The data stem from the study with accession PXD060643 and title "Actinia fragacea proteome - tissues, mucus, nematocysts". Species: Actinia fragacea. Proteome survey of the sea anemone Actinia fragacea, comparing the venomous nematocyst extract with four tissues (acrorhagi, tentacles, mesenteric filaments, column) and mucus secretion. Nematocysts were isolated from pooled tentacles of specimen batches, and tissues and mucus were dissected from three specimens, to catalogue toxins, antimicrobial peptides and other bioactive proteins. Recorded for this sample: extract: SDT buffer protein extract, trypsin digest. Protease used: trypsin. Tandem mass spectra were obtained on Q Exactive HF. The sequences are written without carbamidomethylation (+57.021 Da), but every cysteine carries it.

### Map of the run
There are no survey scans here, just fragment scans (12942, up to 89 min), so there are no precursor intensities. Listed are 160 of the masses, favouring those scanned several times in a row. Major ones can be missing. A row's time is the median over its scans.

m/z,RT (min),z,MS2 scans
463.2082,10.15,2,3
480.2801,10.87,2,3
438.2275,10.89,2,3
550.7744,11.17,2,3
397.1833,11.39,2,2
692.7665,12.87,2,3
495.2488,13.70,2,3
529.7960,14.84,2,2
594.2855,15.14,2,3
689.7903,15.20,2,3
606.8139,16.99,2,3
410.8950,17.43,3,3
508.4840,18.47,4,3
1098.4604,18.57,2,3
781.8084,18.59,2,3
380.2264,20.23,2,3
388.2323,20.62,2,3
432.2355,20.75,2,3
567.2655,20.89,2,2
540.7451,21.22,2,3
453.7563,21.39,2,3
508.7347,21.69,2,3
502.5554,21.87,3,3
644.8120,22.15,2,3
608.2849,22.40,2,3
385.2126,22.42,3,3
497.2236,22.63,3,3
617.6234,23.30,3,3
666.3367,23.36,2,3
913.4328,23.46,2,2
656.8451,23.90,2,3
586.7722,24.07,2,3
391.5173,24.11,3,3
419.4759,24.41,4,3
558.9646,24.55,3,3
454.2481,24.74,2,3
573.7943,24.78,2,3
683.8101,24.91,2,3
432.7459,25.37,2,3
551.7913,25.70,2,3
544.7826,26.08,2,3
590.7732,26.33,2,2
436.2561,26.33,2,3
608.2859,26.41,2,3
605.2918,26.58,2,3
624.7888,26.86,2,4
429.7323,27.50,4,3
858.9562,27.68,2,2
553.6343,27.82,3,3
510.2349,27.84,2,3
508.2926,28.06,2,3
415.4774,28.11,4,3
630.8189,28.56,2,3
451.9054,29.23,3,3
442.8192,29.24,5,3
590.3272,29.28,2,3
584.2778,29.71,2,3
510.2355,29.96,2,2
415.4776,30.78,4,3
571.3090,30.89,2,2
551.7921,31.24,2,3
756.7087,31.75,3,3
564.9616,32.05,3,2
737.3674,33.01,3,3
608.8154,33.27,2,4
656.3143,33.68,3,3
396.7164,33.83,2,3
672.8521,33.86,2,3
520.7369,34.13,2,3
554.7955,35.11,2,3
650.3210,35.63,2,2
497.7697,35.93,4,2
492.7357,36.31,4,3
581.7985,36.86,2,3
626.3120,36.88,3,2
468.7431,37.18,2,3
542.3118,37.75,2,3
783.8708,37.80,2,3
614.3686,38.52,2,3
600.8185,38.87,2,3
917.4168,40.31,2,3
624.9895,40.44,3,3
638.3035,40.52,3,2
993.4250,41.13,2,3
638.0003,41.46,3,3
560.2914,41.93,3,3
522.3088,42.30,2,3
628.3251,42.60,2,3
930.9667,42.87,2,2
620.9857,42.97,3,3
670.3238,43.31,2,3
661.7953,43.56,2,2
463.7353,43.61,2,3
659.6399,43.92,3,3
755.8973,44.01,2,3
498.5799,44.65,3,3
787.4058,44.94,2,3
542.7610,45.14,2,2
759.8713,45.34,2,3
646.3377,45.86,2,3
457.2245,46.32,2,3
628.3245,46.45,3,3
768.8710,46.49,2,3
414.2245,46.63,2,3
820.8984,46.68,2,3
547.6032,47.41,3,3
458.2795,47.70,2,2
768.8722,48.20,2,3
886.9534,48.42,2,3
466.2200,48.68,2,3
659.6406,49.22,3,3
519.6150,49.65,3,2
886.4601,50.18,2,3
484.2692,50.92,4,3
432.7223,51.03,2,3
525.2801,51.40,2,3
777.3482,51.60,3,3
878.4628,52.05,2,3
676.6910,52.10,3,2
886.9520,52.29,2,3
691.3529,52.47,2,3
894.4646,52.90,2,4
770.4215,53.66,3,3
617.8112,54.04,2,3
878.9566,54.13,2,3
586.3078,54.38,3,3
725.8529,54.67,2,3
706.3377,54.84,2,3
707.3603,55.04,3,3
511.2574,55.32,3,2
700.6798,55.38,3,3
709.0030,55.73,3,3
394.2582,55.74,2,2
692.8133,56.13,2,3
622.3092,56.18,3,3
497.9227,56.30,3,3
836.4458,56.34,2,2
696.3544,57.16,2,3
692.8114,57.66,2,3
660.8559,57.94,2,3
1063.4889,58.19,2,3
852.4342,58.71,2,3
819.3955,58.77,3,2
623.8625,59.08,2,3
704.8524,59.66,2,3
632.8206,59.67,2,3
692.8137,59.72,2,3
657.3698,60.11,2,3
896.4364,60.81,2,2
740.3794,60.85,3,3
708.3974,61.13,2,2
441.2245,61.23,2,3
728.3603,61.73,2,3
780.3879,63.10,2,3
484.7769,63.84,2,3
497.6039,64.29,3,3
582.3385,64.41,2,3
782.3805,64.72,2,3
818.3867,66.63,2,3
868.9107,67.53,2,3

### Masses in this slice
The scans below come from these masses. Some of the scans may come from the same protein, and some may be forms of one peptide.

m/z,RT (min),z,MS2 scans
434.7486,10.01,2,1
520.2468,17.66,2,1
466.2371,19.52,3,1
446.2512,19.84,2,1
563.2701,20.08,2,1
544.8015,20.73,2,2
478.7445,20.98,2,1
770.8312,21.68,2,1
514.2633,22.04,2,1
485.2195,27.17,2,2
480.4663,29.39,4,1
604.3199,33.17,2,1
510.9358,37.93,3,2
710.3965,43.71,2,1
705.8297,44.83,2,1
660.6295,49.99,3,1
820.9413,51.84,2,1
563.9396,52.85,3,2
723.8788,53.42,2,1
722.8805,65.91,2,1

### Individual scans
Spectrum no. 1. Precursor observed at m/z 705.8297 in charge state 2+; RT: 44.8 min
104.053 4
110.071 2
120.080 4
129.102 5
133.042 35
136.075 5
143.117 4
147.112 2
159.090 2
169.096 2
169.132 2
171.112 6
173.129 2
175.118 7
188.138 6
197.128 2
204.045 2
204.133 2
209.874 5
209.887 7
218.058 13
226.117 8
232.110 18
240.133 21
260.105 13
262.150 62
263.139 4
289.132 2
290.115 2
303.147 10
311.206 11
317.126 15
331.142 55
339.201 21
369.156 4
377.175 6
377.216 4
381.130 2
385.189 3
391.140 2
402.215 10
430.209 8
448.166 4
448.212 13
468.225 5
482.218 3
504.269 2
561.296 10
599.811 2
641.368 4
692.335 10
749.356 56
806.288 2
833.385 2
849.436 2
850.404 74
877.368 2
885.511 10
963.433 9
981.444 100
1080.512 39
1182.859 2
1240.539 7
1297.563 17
Best candidate: IGCVMTGMIADSR
Match probability: 99%
Protein: Proteasome subunit alpha type (LOC116294897, A0A6P8HSN0, Actinia tenebrosa)
What each peak is: 175.118 [y1] | 262.150 [y2] | 377.175 [y3] | 448.212 [y4] | 561.296 [y5] | 692.335 [y6] | 749.356 [y7] | 850.404 [y8] | 981.444 [y9] | 1080.512 [y10] | 1240.539 [y11] | 1297.563 [y12] | 171.112 [b2] | 331.142 [b3] | 430.209 [b4] | 963.433 [b9] | 833.385 [y8-NH3] | 482.218 [y9-H2O++] | 143.117 [a2] | 303.147 [a3] | 402.215 [a4] | 218.058 [GC internal] | 232.110 [CV-CO internal] | 260.105 [CV internal] | 290.115 [MTG internal] | 317.126 [GCV internal] | 448.166 [GCVM internal] | 104.053 [immonium M] | 133.042 [immonium C(cam)]

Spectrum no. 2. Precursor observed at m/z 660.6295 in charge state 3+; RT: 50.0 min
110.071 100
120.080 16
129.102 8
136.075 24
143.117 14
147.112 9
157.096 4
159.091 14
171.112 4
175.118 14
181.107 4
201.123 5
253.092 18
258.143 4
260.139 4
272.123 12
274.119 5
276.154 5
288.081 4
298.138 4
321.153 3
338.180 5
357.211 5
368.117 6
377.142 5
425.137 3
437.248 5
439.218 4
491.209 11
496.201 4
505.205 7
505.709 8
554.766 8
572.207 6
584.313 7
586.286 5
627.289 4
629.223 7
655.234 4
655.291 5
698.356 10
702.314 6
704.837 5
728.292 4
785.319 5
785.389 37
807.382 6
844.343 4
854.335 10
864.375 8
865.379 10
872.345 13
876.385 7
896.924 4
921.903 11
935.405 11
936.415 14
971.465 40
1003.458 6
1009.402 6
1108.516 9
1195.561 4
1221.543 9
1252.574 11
Best candidate: HDDGFGVGSHWSNFVYR
Match probability: 99%
Protein: Uncharacterized protein LOC116289070 (LOC116289070, A0A6P8H8J2, Actinia tenebrosa)
What each peak is: 175.118 [y1] | 338.180 [y2] | 437.248 [y3] | 584.313 [y4] | 698.356 [y5] | 785.389 [y6] | 971.465 [y7] | 1108.516 [y8] | 554.766 [y8++] | 1195.561 [y9] | 1252.574 [y10] | 704.837 [y12++] | 921.903 [y16++] | 253.092 [b2] | 368.117 [b3] | 425.137 [b4] | 572.207 [b5] | 629.223 [b6] | 728.292 [b7] | 785.319 [b8] | 872.345 [b9] | 1009.402 [b10] | 505.205 [b10++] | 321.153 [y2-NH3] | 854.335 [b9-H2O] | 496.201 [b10-H2O++] | 129.102 [GV-CO internal] | 157.096 [GV internal] | 288.081 [DDG internal] | 377.142 [DGFG internal] | 110.071 [immonium H] | 120.080 [immonium F] | 136.075 [immonium Y] | 159.091 [immonium W] | 505.709 [b10++ 13C]

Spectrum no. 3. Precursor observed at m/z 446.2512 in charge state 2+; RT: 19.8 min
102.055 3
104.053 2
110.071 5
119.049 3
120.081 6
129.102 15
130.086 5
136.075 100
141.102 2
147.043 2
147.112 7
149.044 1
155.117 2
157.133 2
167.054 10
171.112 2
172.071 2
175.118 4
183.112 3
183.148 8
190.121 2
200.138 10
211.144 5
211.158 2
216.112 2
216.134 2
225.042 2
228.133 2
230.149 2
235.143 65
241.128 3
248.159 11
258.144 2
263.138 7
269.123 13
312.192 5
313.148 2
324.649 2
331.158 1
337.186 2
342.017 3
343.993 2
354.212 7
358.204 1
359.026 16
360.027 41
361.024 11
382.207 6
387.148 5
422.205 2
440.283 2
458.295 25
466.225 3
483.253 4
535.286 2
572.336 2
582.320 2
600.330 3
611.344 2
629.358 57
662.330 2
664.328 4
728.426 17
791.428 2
Best candidate: YVGNPITK
Match probability: 99%
Protein: Lipoxygenase homology domain-containing protein 1-like (LOC116288379, A0A6P8HEM2, Actinia tenebrosa)
What each peak is: 147.112 [y1] | 248.159 [y2] | 458.295 [y4] | 572.336 [y5] | 629.358 [y6] | 728.426 [y7] | 263.138 [b2] | 129.102 [y1-H2O] | 130.086 [y1-NH3] | 230.149 [y2-H2O] | 440.283 [y4-H2O] | 611.344 [y6-H2O] | 235.143 [a2] | 172.071 [GN internal] | 183.148 [PI-CO internal] | 211.144 [PI internal] | 269.123 [GNP internal] | 312.192 [PIT internal] | 382.207 [GNPI internal] | 136.075 [immonium Y]

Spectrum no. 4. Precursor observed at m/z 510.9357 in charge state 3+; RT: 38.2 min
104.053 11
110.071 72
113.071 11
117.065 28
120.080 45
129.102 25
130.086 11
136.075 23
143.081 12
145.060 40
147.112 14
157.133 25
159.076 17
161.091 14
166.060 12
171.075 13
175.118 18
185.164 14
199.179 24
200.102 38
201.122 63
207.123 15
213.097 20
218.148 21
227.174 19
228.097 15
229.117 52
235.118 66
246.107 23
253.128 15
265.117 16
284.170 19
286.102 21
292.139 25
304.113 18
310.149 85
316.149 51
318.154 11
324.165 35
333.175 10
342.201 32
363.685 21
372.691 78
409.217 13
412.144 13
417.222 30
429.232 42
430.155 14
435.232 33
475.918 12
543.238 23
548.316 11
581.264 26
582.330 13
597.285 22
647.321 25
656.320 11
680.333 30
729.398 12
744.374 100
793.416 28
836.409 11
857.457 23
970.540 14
Best candidate: unidentified

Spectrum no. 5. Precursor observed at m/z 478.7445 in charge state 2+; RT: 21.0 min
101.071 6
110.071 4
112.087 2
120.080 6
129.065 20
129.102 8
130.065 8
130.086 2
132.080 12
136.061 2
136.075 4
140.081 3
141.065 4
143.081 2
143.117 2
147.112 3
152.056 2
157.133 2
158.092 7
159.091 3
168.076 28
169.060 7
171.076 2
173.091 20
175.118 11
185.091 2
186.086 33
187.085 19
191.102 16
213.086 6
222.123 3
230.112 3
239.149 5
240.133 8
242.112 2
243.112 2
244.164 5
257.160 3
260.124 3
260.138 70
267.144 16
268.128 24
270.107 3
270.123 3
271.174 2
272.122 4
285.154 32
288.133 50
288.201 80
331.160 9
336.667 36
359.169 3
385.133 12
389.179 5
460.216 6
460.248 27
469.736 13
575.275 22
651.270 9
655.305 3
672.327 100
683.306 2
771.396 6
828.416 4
Best candidate: QGVPDGDLR
Match probability: 99%
Protein: lysozyme (LOC116290951, A0A6P8HMR8, Actinia tenebrosa)
What each peak is: 175.118 [y1] | 288.201 [y2] | 460.248 [y4] | 575.275 [y5] | 672.327 [y6] | 336.667 [y6++] | 771.396 [y7] | 828.416 [y8] | 186.086 [b2] | 285.154 [b3] | 271.174 [y2-NH3] | 655.305 [y6-NH3] | 168.076 [b2-H2O] | 169.060 [b2-NH3] | 267.144 [b3-H2O] | 268.128 [b3-NH3] | 651.270 [b7-H2O] | 101.071 [a1] | 158.092 [a2] | 257.160 [a3] | 469.736 [precursor-H2O++] | 185.091 [PD-CO internal] | 213.086 [PD internal] | 270.107 [PDG internal] | 385.133 [PDGD internal] | 112.087 [immonium R-NH3]

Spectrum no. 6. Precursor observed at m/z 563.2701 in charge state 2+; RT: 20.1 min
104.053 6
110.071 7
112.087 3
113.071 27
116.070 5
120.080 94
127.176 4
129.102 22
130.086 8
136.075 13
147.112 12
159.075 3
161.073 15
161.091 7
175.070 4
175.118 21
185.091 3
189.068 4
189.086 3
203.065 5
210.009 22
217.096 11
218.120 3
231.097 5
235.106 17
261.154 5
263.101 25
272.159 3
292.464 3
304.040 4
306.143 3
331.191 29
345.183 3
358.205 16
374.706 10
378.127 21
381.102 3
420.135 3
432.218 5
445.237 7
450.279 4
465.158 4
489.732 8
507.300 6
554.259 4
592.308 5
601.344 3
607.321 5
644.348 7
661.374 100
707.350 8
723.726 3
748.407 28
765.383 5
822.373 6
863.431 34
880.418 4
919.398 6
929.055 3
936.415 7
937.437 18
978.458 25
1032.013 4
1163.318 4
Best candidate: FDDSPGGFKR
Match probability: 99%
Protein: Uncharacterized protein LOC116289070 (LOC116289070, A0A6P8H8J2, Actinia tenebrosa)
What each peak is: 175.118 [y1] | 450.279 [y3] | 507.300 [y4] | 661.374 [y6] | 331.191 [y6++] | 748.407 [y7] | 374.706 [y7++] | 863.431 [y8] | 432.218 [y8++] | 978.458 [y9] | 489.732 [y9++] | 263.101 [b2] | 378.127 [b3] | 465.158 [b4] | 644.348 [y6-NH3] | 235.106 [a2] | 554.259 [precursor-H2O++] | 175.070 [DS-CO internal] | 185.091 [SP internal] | 203.065 [DS internal] | 112.087 [immonium R-NH3] | 120.080 [immonium F]

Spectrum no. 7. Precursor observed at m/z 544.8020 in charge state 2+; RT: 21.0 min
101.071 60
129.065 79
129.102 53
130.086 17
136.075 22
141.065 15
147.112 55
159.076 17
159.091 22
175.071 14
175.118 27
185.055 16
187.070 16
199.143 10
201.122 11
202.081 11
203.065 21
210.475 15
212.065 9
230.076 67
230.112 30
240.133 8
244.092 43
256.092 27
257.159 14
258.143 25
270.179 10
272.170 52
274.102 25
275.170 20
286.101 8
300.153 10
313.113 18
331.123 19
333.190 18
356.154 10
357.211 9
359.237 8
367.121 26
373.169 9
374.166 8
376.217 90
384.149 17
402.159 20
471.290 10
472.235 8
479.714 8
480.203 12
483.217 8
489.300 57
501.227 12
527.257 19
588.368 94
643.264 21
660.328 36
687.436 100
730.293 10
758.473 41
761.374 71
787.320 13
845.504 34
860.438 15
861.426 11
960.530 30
Best candidate: GADSAVVITQK
Match probability: 99%
Protein: Proteasome subunit alpha type (LOC116294897, A0A6P8HSN0, Actinia tenebrosa)
What each peak is: 147.112 [y1] | 275.170 [y2] | 376.217 [y3] | 489.300 [y4] | 588.368 [y5] | 687.436 [y6] | 758.473 [y7] | 845.504 [y8] | 960.530 [y9] | 129.065 [b2] | 244.092 [b3] | 331.123 [b4] | 402.159 [b5] | 501.227 [b6] | 129.102 [y1-H2O] | 130.086 [y1-NH3] | 257.159 [y2-H2O] | 258.143 [y2-NH3] | 471.290 [y4-H2O] | 313.113 [b4-H2O] | 384.149 [b5-H2O] | 483.217 [b6-H2O] | 101.071 [a2] | 374.166 [a5] | 141.065 [SA-H2O internal] | 159.076 [SA internal] | 175.071 [DS-CO internal] | 185.055 [DS-H2O internal] | 187.070 [AD internal] | 199.143 [VV internal] | 203.065 [DS internal] | 230.112 [TQ internal] | 256.092 [ADS-H2O internal] | 270.179 [AVV internal] | 274.102 [ADS internal] | 357.211 [SAVV internal] | 373.169 [DSAV internal]

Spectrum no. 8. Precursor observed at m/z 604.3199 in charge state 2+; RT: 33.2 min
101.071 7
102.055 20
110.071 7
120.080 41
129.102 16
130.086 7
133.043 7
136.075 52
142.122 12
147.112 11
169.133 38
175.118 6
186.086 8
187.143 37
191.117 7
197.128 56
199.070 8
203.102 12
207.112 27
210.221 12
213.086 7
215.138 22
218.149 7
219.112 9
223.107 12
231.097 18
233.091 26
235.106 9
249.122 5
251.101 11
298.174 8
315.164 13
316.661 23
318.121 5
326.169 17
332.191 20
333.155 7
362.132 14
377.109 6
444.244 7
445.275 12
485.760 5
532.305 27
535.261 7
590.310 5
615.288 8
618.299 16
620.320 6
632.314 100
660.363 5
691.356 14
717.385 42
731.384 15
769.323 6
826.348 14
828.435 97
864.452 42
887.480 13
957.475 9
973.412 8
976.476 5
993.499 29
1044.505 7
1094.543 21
Best candidate: no reliable match

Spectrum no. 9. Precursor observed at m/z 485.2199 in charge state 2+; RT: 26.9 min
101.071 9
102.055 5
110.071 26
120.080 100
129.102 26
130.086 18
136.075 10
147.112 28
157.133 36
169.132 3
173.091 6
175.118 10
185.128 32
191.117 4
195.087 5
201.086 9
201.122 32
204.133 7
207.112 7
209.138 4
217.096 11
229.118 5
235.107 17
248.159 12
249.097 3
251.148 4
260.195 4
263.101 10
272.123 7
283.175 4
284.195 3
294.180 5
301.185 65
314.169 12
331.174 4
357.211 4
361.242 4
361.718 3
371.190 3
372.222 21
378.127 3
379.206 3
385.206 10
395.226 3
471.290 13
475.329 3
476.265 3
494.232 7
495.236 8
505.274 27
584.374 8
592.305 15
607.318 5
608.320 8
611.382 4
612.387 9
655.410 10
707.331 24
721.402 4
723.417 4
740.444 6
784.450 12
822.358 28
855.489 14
Against scan 6, the neutral mass is about 156.10 Da lighter. The peaks in common include scan 6's b2 and b3. Shifted by that mass: scan 6's y3 to 294.180 (y2 here), y6 to 505.274 (y5 here), y7 to 592.305 (y6 here), y8 to 707.331 (y7 here), y9 to 822.358 (y8 here).
Best candidate: FDDSPGGFK
Match probability: 99%
Protein: Uncharacterized protein LOC116289070 (LOC116289070, A0A6P8H8J2, Actinia tenebrosa)
What each peak is: 147.112 [y1] | 294.180 [y2] | 505.274 [y5] | 592.305 [y6] | 707.331 [y7] | 822.358 [y8] | 263.101 [b2] | 378.127 [b3] | 129.102 [y1-H2O] | 130.086 [y1-NH3] | 235.107 [a2] | 120.080 [immonium F]
Probably mixed in: IAEAIVAPGK/2 at m/z 484.79, with 185.128 [b2] | 204.133 [y2] | 301.185 [y3] | 314.169 [b3] | 372.222 [y4] | 385.206 [b4] | 471.290 [y5] | 584.374 [y6] | 655.410 [y7] | 784.450 [y8] | 855.489 [y9]

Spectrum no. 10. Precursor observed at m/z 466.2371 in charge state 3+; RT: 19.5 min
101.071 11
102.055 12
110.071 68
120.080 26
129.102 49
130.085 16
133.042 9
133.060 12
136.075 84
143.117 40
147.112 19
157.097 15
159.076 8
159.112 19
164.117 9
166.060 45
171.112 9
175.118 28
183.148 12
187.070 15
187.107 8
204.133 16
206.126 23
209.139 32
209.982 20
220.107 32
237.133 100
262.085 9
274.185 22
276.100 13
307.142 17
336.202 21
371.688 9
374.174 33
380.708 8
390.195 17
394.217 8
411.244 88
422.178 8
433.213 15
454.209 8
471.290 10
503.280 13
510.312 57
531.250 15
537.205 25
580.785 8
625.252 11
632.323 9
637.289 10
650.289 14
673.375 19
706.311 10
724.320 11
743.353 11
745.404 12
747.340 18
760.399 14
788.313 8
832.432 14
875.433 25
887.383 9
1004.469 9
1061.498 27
Best candidate: VHVGEDSYVHVR
Match probability: 99%
Protein: Cystatin-B-like (LOC116289937, A0A6P8HAV4, Actinia tenebrosa)
What each peak is: 175.118 [y1] | 274.185 [y2] | 411.244 [y3] | 206.126 [y3++] | 510.312 [y4] | 673.375 [y5] | 760.399 [y6] | 380.708 [y6++] | 875.433 [y7] | 1004.469 [y8] | 1061.498 [y9] | 531.250 [y9++] | 580.785 [y10++] | 433.213 [y11+++] | 237.133 [b2] | 336.202 [b3] | 637.289 [b6] | 724.320 [b7] | 887.383 [b8] | 394.217 [y3-NH3] | 706.311 [b7-H2O] | 209.139 [a2] | 129.102 [VG-CO internal] | 157.097 [VG internal] | 159.076 [GE-CO internal] | 187.070 [GE internal] | 102.055 [immonium E] | 110.071 [immonium H] | 136.075 [immonium Y]

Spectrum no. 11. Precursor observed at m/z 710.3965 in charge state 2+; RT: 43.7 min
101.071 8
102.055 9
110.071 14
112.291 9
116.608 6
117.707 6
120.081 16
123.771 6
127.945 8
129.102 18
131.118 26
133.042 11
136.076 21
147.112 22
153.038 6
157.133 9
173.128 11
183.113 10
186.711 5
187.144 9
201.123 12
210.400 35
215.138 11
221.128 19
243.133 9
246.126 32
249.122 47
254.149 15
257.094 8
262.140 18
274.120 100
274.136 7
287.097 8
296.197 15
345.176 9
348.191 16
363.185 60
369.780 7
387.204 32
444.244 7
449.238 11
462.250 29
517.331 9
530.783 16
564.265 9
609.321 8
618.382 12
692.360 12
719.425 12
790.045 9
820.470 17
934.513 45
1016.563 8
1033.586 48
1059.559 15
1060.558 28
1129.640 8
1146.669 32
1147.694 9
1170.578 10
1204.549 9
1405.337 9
Best candidate: ICIVNTTTGTLVK
Match probability: 35%
Also possible: ICIVNTTTGTIVK (prob. 30%); LCIVNTTTGTLVK (prob. 30%)
These differ only by I and L, which have the same mass.
Protein: Tripartite motif-containing protein 3-like (LOC116301266, A0A6P8IHF7, Actinia tenebrosa)
What each peak is for the leading candidate: 147.112 [y1] | 517.331 [y5] | 618.382 [y6] | 719.425 [y7] | 820.470 [y8] | 934.513 [y9] | 1033.586 [y10] | 1146.669 [y11] | 274.120 [b2] | 387.204 [b3] | 129.102 [y1-H2O] | 1016.563 [y10-NH3] | 1129.640 [y11-NH3] | 246.126 [a2] | 133.042 [immonium C(cam)]

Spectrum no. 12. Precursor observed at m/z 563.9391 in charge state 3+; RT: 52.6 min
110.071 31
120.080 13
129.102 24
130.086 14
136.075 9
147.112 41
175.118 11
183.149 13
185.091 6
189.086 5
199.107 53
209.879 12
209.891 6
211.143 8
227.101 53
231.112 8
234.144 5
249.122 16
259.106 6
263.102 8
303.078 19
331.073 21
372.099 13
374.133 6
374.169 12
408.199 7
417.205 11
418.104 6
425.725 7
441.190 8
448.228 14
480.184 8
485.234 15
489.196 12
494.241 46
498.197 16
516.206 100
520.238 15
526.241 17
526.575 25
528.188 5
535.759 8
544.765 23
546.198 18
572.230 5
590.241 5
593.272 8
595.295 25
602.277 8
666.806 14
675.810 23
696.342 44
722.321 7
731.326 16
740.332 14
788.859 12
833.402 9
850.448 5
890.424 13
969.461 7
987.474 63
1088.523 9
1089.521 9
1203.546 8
Best candidate: IPEFDTPGHTFSWR
Match probability: 99%
Protein: Beta-hexosaminidase (LOC116287940, A0A6P8HD84, Actinia tenebrosa)
What each peak is: 175.118 [y1] | 448.228 [y3] | 595.295 [y4] | 696.342 [y5] | 833.402 [y6] | 417.205 [y6++] | 890.424 [y7] | 987.474 [y8] | 494.241 [y8++] | 1088.523 [y9] | 544.765 [y9++] | 1203.546 [y10] | 675.810 [y11++] | 740.332 [y12++] | 788.859 [y13++] | 526.241 [y13+++] | 211.143 [b2] | 602.277 [b5] | 408.199 [y6-H2O++] | 969.461 [y8-H2O] | 485.234 [y8-H2O++] | 535.759 [y9-H2O++] | 593.272 [y10-H2O++] | 666.806 [y11-H2O++] | 731.326 [y12-H2O++] | 183.149 [a2] | 199.107 [TP internal] | 227.101 [PE internal] | 231.112 [TF-H2O internal] | 249.122 [TF internal] | 263.102 [FD internal] | 374.169 [PEF internal] | 489.196 [PEFD internal] | 590.241 [PEFDT internal] | 110.071 [immonium H] | 120.080 [immonium F] | 526.575 [y13+++ 13C] | 1089.521 [y9 13C]

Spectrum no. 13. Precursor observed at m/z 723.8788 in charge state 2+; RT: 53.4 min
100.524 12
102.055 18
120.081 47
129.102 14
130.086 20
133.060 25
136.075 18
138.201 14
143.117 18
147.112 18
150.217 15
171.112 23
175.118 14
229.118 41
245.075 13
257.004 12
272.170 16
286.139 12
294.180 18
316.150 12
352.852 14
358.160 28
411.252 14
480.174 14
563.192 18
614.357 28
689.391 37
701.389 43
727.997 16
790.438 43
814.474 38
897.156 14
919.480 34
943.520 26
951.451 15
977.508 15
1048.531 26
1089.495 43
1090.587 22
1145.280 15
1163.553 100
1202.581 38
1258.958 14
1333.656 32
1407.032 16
Best candidate: IGIDEETGPQLFK
Match probability: 99%
Protein: Proteasome subunit alpha type (LOC116294897, A0A6P8HSN0, Actinia tenebrosa)
What each peak is: 147.112 [y1] | 294.180 [y2] | 689.391 [y6] | 790.438 [y7] | 919.480 [y8] | 1048.531 [y9] | 1163.553 [y10] | 1333.656 [y12] | 171.112 [b2] | 129.102 [y1-H2O] | 130.086 [y1-NH3] | 143.117 [a2] | 286.139 [GID internal] | 358.160 [IDE internal] | 102.055 [immonium E] | 120.081 [immonium F]

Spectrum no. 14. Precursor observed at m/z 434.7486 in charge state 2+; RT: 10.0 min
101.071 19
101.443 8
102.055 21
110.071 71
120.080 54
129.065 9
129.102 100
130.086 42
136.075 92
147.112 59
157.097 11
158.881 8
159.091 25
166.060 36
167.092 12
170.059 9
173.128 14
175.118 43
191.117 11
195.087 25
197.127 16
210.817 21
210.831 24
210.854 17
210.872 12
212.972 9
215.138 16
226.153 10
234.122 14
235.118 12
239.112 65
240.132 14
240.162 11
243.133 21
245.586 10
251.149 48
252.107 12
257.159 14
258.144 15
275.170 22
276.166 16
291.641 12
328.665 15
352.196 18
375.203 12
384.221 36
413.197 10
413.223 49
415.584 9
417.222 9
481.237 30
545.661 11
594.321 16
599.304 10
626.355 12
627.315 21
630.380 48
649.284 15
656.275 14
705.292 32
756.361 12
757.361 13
Best candidate: THLEIQK
Match probability: 98%
Protein: MICOS complex subunit MIC19-like (LOC116301445, A0A6P8IIK0, Actinia tenebrosa)
What each peak is: 147.112 [y1] | 275.170 [y2] | 630.380 [y5] | 384.221 [y6++] | 239.112 [b2] | 352.196 [b3] | 481.237 [b4] | 594.321 [b5] | 129.102 [y1-H2O] | 130.086 [y1-NH3] | 257.159 [y2-H2O] | 258.144 [y2-NH3] | 101.071 [immonium Q] | 102.055 [immonium E] | 110.071 [immonium H]

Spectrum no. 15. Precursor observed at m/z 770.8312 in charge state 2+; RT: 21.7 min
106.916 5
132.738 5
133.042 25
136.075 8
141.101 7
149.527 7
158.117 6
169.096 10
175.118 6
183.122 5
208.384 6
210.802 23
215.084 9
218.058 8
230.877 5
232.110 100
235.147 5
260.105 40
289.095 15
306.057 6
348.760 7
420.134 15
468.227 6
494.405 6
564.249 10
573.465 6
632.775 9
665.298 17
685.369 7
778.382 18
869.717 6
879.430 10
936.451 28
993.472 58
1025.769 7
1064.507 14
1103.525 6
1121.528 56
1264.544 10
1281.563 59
Best candidate: CVCGAGGTLTQCTR
Match probability: 90%
Protein: Uncharacterized protein LOC116301420 (LOC116301420, A0A6P8IHN5, Actinia tenebrosa)
What each peak is: 175.118 [y1] | 564.249 [y4] | 665.298 [y5] | 778.382 [y6] | 879.430 [y7] | 936.451 [y8] | 993.472 [y9] | 1064.507 [y10] | 1121.528 [y11] | 1281.563 [y12] | 260.105 [b2] | 420.134 [b3] | 1103.525 [y11-H2O] | 1264.544 [y12-NH3] | 632.775 [y12-NH3++] | 133.042 [a1] | 232.110 [a2] | 218.058 [CG internal] | 289.095 [QC internal]

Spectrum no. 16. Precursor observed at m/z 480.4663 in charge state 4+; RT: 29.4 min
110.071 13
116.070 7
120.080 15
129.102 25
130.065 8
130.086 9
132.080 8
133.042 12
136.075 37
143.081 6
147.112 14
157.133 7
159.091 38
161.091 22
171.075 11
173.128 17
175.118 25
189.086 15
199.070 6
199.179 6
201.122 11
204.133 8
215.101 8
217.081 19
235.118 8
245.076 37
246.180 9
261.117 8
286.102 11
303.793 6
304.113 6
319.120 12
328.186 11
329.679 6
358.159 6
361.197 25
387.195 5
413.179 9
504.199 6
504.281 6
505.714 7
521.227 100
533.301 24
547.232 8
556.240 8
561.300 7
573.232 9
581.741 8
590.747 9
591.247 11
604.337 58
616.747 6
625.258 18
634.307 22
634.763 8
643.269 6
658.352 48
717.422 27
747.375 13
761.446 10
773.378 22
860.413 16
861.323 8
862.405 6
Best candidate: WCDRPHGTTSSICWR
Match probability: 99%
Protein: lysozyme (LOC116290951, A0A6P8HMR8, Actinia tenebrosa)
What each peak is: 175.118 [y1] | 361.197 [y2] | 521.227 [y3] | 261.117 [y3++] | 634.307 [y4] | 303.793 [b7+++] | 505.714 [b8++] | 556.240 [b9++] | 643.269 [b11++] | 504.199 [y3-NH3] | 547.232 [b9-H2O++] | 590.747 [b10-H2O++] | 319.120 [a2] | 110.071 [immonium H] | 133.042 [immonium C(cam)] | 159.091 [immonium W] | 591.247 [b10-H2O++ 13C]

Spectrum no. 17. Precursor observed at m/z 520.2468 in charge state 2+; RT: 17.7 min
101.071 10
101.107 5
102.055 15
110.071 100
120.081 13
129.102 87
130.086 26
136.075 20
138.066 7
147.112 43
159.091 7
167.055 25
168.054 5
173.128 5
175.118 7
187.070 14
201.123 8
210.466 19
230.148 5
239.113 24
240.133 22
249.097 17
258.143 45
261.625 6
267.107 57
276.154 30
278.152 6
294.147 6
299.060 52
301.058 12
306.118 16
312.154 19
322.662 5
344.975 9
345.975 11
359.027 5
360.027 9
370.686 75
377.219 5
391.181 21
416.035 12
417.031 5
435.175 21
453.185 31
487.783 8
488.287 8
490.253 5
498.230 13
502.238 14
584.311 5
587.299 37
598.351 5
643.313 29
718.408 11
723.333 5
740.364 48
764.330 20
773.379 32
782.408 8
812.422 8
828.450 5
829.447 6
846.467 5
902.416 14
Best candidate: HEWPVDEK
Match probability: 99%
Protein: Beta-hexosaminidase (LOC116287940, A0A6P8HD84, Actinia tenebrosa)
What each peak is: 147.112 [y1] | 276.154 [y2] | 391.181 [y3] | 490.253 [y4] | 587.299 [y5] | 773.379 [y6] | 902.416 [y7] | 267.107 [b2] | 453.185 [b3] | 764.330 [b6] | 129.102 [y1-H2O] | 130.086 [y1-NH3] | 258.143 [y2-H2O] | 249.097 [b2-H2O] | 435.175 [b3-H2O] | 239.113 [a2] | 312.154 [PVD internal] | 498.230 [WPVD internal] | 101.107 [immonium K] | 102.055 [immonium E] | 110.071 [immonium H] | 159.091 [immonium W]

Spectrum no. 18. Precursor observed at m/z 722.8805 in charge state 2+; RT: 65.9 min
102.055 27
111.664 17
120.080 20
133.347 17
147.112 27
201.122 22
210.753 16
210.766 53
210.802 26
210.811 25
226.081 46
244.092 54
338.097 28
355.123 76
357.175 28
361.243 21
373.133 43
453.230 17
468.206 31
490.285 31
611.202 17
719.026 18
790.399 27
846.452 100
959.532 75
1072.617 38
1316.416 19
Best candidate: ENELLNEIETLK
Match probability: 99%
Protein: MICOS complex subunit MIC19-like (LOC116301445, A0A6P8IIK0, Actinia tenebrosa)
What each peak is: 147.112 [y1] | 361.243 [y3] | 490.285 [y4] | 846.452 [y7] | 959.532 [y8] | 1072.617 [y9] | 244.092 [b2] | 373.133 [b3] | 226.081 [b2-H2O] | 355.123 [b3-H2O] | 468.206 [b4-H2O] | 102.055 [a1] | 357.175 [NEL internal]

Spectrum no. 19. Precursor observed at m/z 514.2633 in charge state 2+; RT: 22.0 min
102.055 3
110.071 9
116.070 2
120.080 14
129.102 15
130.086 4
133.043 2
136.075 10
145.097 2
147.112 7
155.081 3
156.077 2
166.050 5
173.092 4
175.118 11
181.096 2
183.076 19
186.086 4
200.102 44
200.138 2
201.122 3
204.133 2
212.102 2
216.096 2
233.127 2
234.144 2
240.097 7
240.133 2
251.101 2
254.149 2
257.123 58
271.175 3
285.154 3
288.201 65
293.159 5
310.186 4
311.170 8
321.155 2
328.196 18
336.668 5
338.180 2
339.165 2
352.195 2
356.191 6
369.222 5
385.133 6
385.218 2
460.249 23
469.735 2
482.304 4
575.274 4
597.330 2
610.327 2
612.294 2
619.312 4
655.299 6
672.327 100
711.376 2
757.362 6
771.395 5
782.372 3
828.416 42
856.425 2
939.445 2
Against scan 5, this peptide measures about 71.04 Da heavier. Shared peaks include scan 5's y1, y2, y4, y5, y6, y6++, y7 and y8. Shifted by that mass: scan 5's b2 to 257.123 (b3 here), b3 to 356.191 (b4 here).
Best candidate: AQGVPDGDLR
Match probability: 99%
Protein: lysozyme (LOC116290951, A0A6P8HMR8, Actinia tenebrosa)
What each peak is: 175.118 [y1] | 288.201 [y2] | 460.249 [y4] | 575.274 [y5] | 672.327 [y6] | 336.668 [y6++] | 771.395 [y7] | 828.416 [y8] | 200.102 [b2] | 257.123 [b3] | 356.191 [b4] | 271.175 [y2-NH3] | 385.218 [y3-H2O] | 655.299 [y6-NH3] | 939.445 [y9-NH3] | 469.735 [y9-H2O++] | 183.076 [b2-NH3] | 240.097 [b3-NH3] | 338.180 [b4-H2O] | 339.165 [b4-NH3] | 328.196 [a4] | 186.086 [QG internal] | 254.149 [GVP internal] | 285.154 [QGV internal] | 385.133 [PDGD internal]

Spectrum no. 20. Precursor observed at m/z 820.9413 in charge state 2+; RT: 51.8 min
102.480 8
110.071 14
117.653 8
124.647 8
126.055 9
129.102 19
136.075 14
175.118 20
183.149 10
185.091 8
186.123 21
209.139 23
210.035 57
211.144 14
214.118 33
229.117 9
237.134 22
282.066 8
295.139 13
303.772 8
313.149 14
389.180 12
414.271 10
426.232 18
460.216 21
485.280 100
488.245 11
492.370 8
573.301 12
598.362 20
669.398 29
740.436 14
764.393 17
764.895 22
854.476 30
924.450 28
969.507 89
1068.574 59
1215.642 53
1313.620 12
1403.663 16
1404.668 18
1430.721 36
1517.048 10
Best candidate: LPSQFVDNAALPGGVR
Match probability: 99%
Protein: Uncharacterized protein LOC116301420 (LOC116301420, A0A6P8IHN5, Actinia tenebrosa)
What each peak is: 175.118 [y1] | 485.280 [y5] | 598.362 [y6] | 669.398 [y7] | 740.436 [y8] | 854.476 [y9] | 969.507 [y10] | 1068.574 [y11] | 1215.642 [y12] | 1430.721 [y14] | 764.393 [y15++] | 211.144 [b2] | 426.232 [b4] | 573.301 [b5] | 183.149 [a2] | 185.091 [PS internal] | 214.118 [GGV internal] | 295.139 [PSQ-H2O internal] | 313.149 [PSQ internal] | 460.216 [PSQF internal] | 764.895 [y15++ 13C]

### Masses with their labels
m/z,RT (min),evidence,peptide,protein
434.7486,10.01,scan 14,THLEIQK,MICOS complex subunit MIC19-like (A0A6P8IIK0)
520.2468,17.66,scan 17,HEWPVDEK,Beta-hexosaminidase (A0A6P8HD84)
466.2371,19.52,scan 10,VHVGEDSYVHVR,Cystatin-B-like (A0A6P8HAV4)
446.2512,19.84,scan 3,YVGNPITK,Lipoxygenase homology domain-containing protein 1-like (A0A6P8HEM2)
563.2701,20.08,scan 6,FDDSPGGFKR,Uncharacterized protein LOC116289070 (A0A6P8H8J2)
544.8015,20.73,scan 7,GADSAVVITQK,Proteasome subunit alpha type (A0A6P8HSN0)
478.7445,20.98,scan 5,QGVPDGDLR,lysozyme (A0A6P8HMR8)
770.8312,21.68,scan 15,CVCGAGGTLTQCTR,Uncharacterized protein LOC116301420 (A0A6P8IHN5)
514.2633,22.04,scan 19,AQGVPDGDLR,lysozyme (A0A6P8HMR8)
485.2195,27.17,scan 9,FDDSPGGFK,Uncharacterized protein LOC116289070 (A0A6P8H8J2)
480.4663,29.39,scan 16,WCDRPHGTTSSICWR,lysozyme (A0A6P8HMR8)
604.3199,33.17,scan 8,not assigned,-
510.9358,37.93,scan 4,not assigned,-
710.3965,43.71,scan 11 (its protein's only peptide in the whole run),ICIVNTTTGTLVK (I or L uncertain),Tripartite motif-containing protein 3-like (A0A6P8IHF7) (rests on one peptide)
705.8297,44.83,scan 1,IGCVMTGMIADSR,Proteasome subunit alpha type (A0A6P8HSN0)
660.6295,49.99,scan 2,HDDGFGVGSHWSNFVYR,Uncharacterized protein LOC116289070 (A0A6P8H8J2)
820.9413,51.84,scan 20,LPSQFVDNAALPGGVR,Uncharacterized protein LOC116301420 (A0A6P8IHN5)
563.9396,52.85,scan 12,IPEFDTPGHTFSWR,Beta-hexosaminidase (A0A6P8HD84)
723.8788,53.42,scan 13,IGIDEETGPQLFK,Proteasome subunit alpha type (A0A6P8HSN0)
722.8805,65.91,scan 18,ENELLNEIETLK,MICOS complex subunit MIC19-like (A0A6P8IIK0)

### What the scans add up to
- Scans 1, 7 and 13: 3 peptides of Proteasome subunit alpha type (LOC116294897, A0A6P8HSN0, Actinia tenebrosa). These scans cover residues 44-54, 76-88 and 141-153 of its 246 residues.
- Scans 2, 6 and 9: 3 peptides of Uncharacterized protein LOC116289070 (LOC116289070, A0A6P8H8J2, Actinia tenebrosa). These scans cover residues 149-158 and 207-223 of its 265 residues.
- Scans 5, 16 and 19: 3 peptides of lysozyme (LOC116290951, A0A6P8HMR8, Actinia tenebrosa). These scans cover residues 44-53 and 91-105 of its 162 residues.
- Scans 12 and 17: 2 peptides of Beta-hexosaminidase (LOC116287940, A0A6P8HD84, Actinia tenebrosa). These scans cover residues 273-286 and 540-547 of its 547 residues.
- Scans 14 and 18: 2 peptides of MICOS complex subunit MIC19-like (LOC116301445, A0A6P8IIK0, Actinia tenebrosa). These scans cover residues 65-71 and 114-125 of its 204 residues.
- Scans 15 and 20: 2 peptides of Uncharacterized protein LOC116301420 (LOC116301420, A0A6P8IHN5, Actinia tenebrosa). These scans cover residues 265-278 and 1169-1184 of its 1274 residues.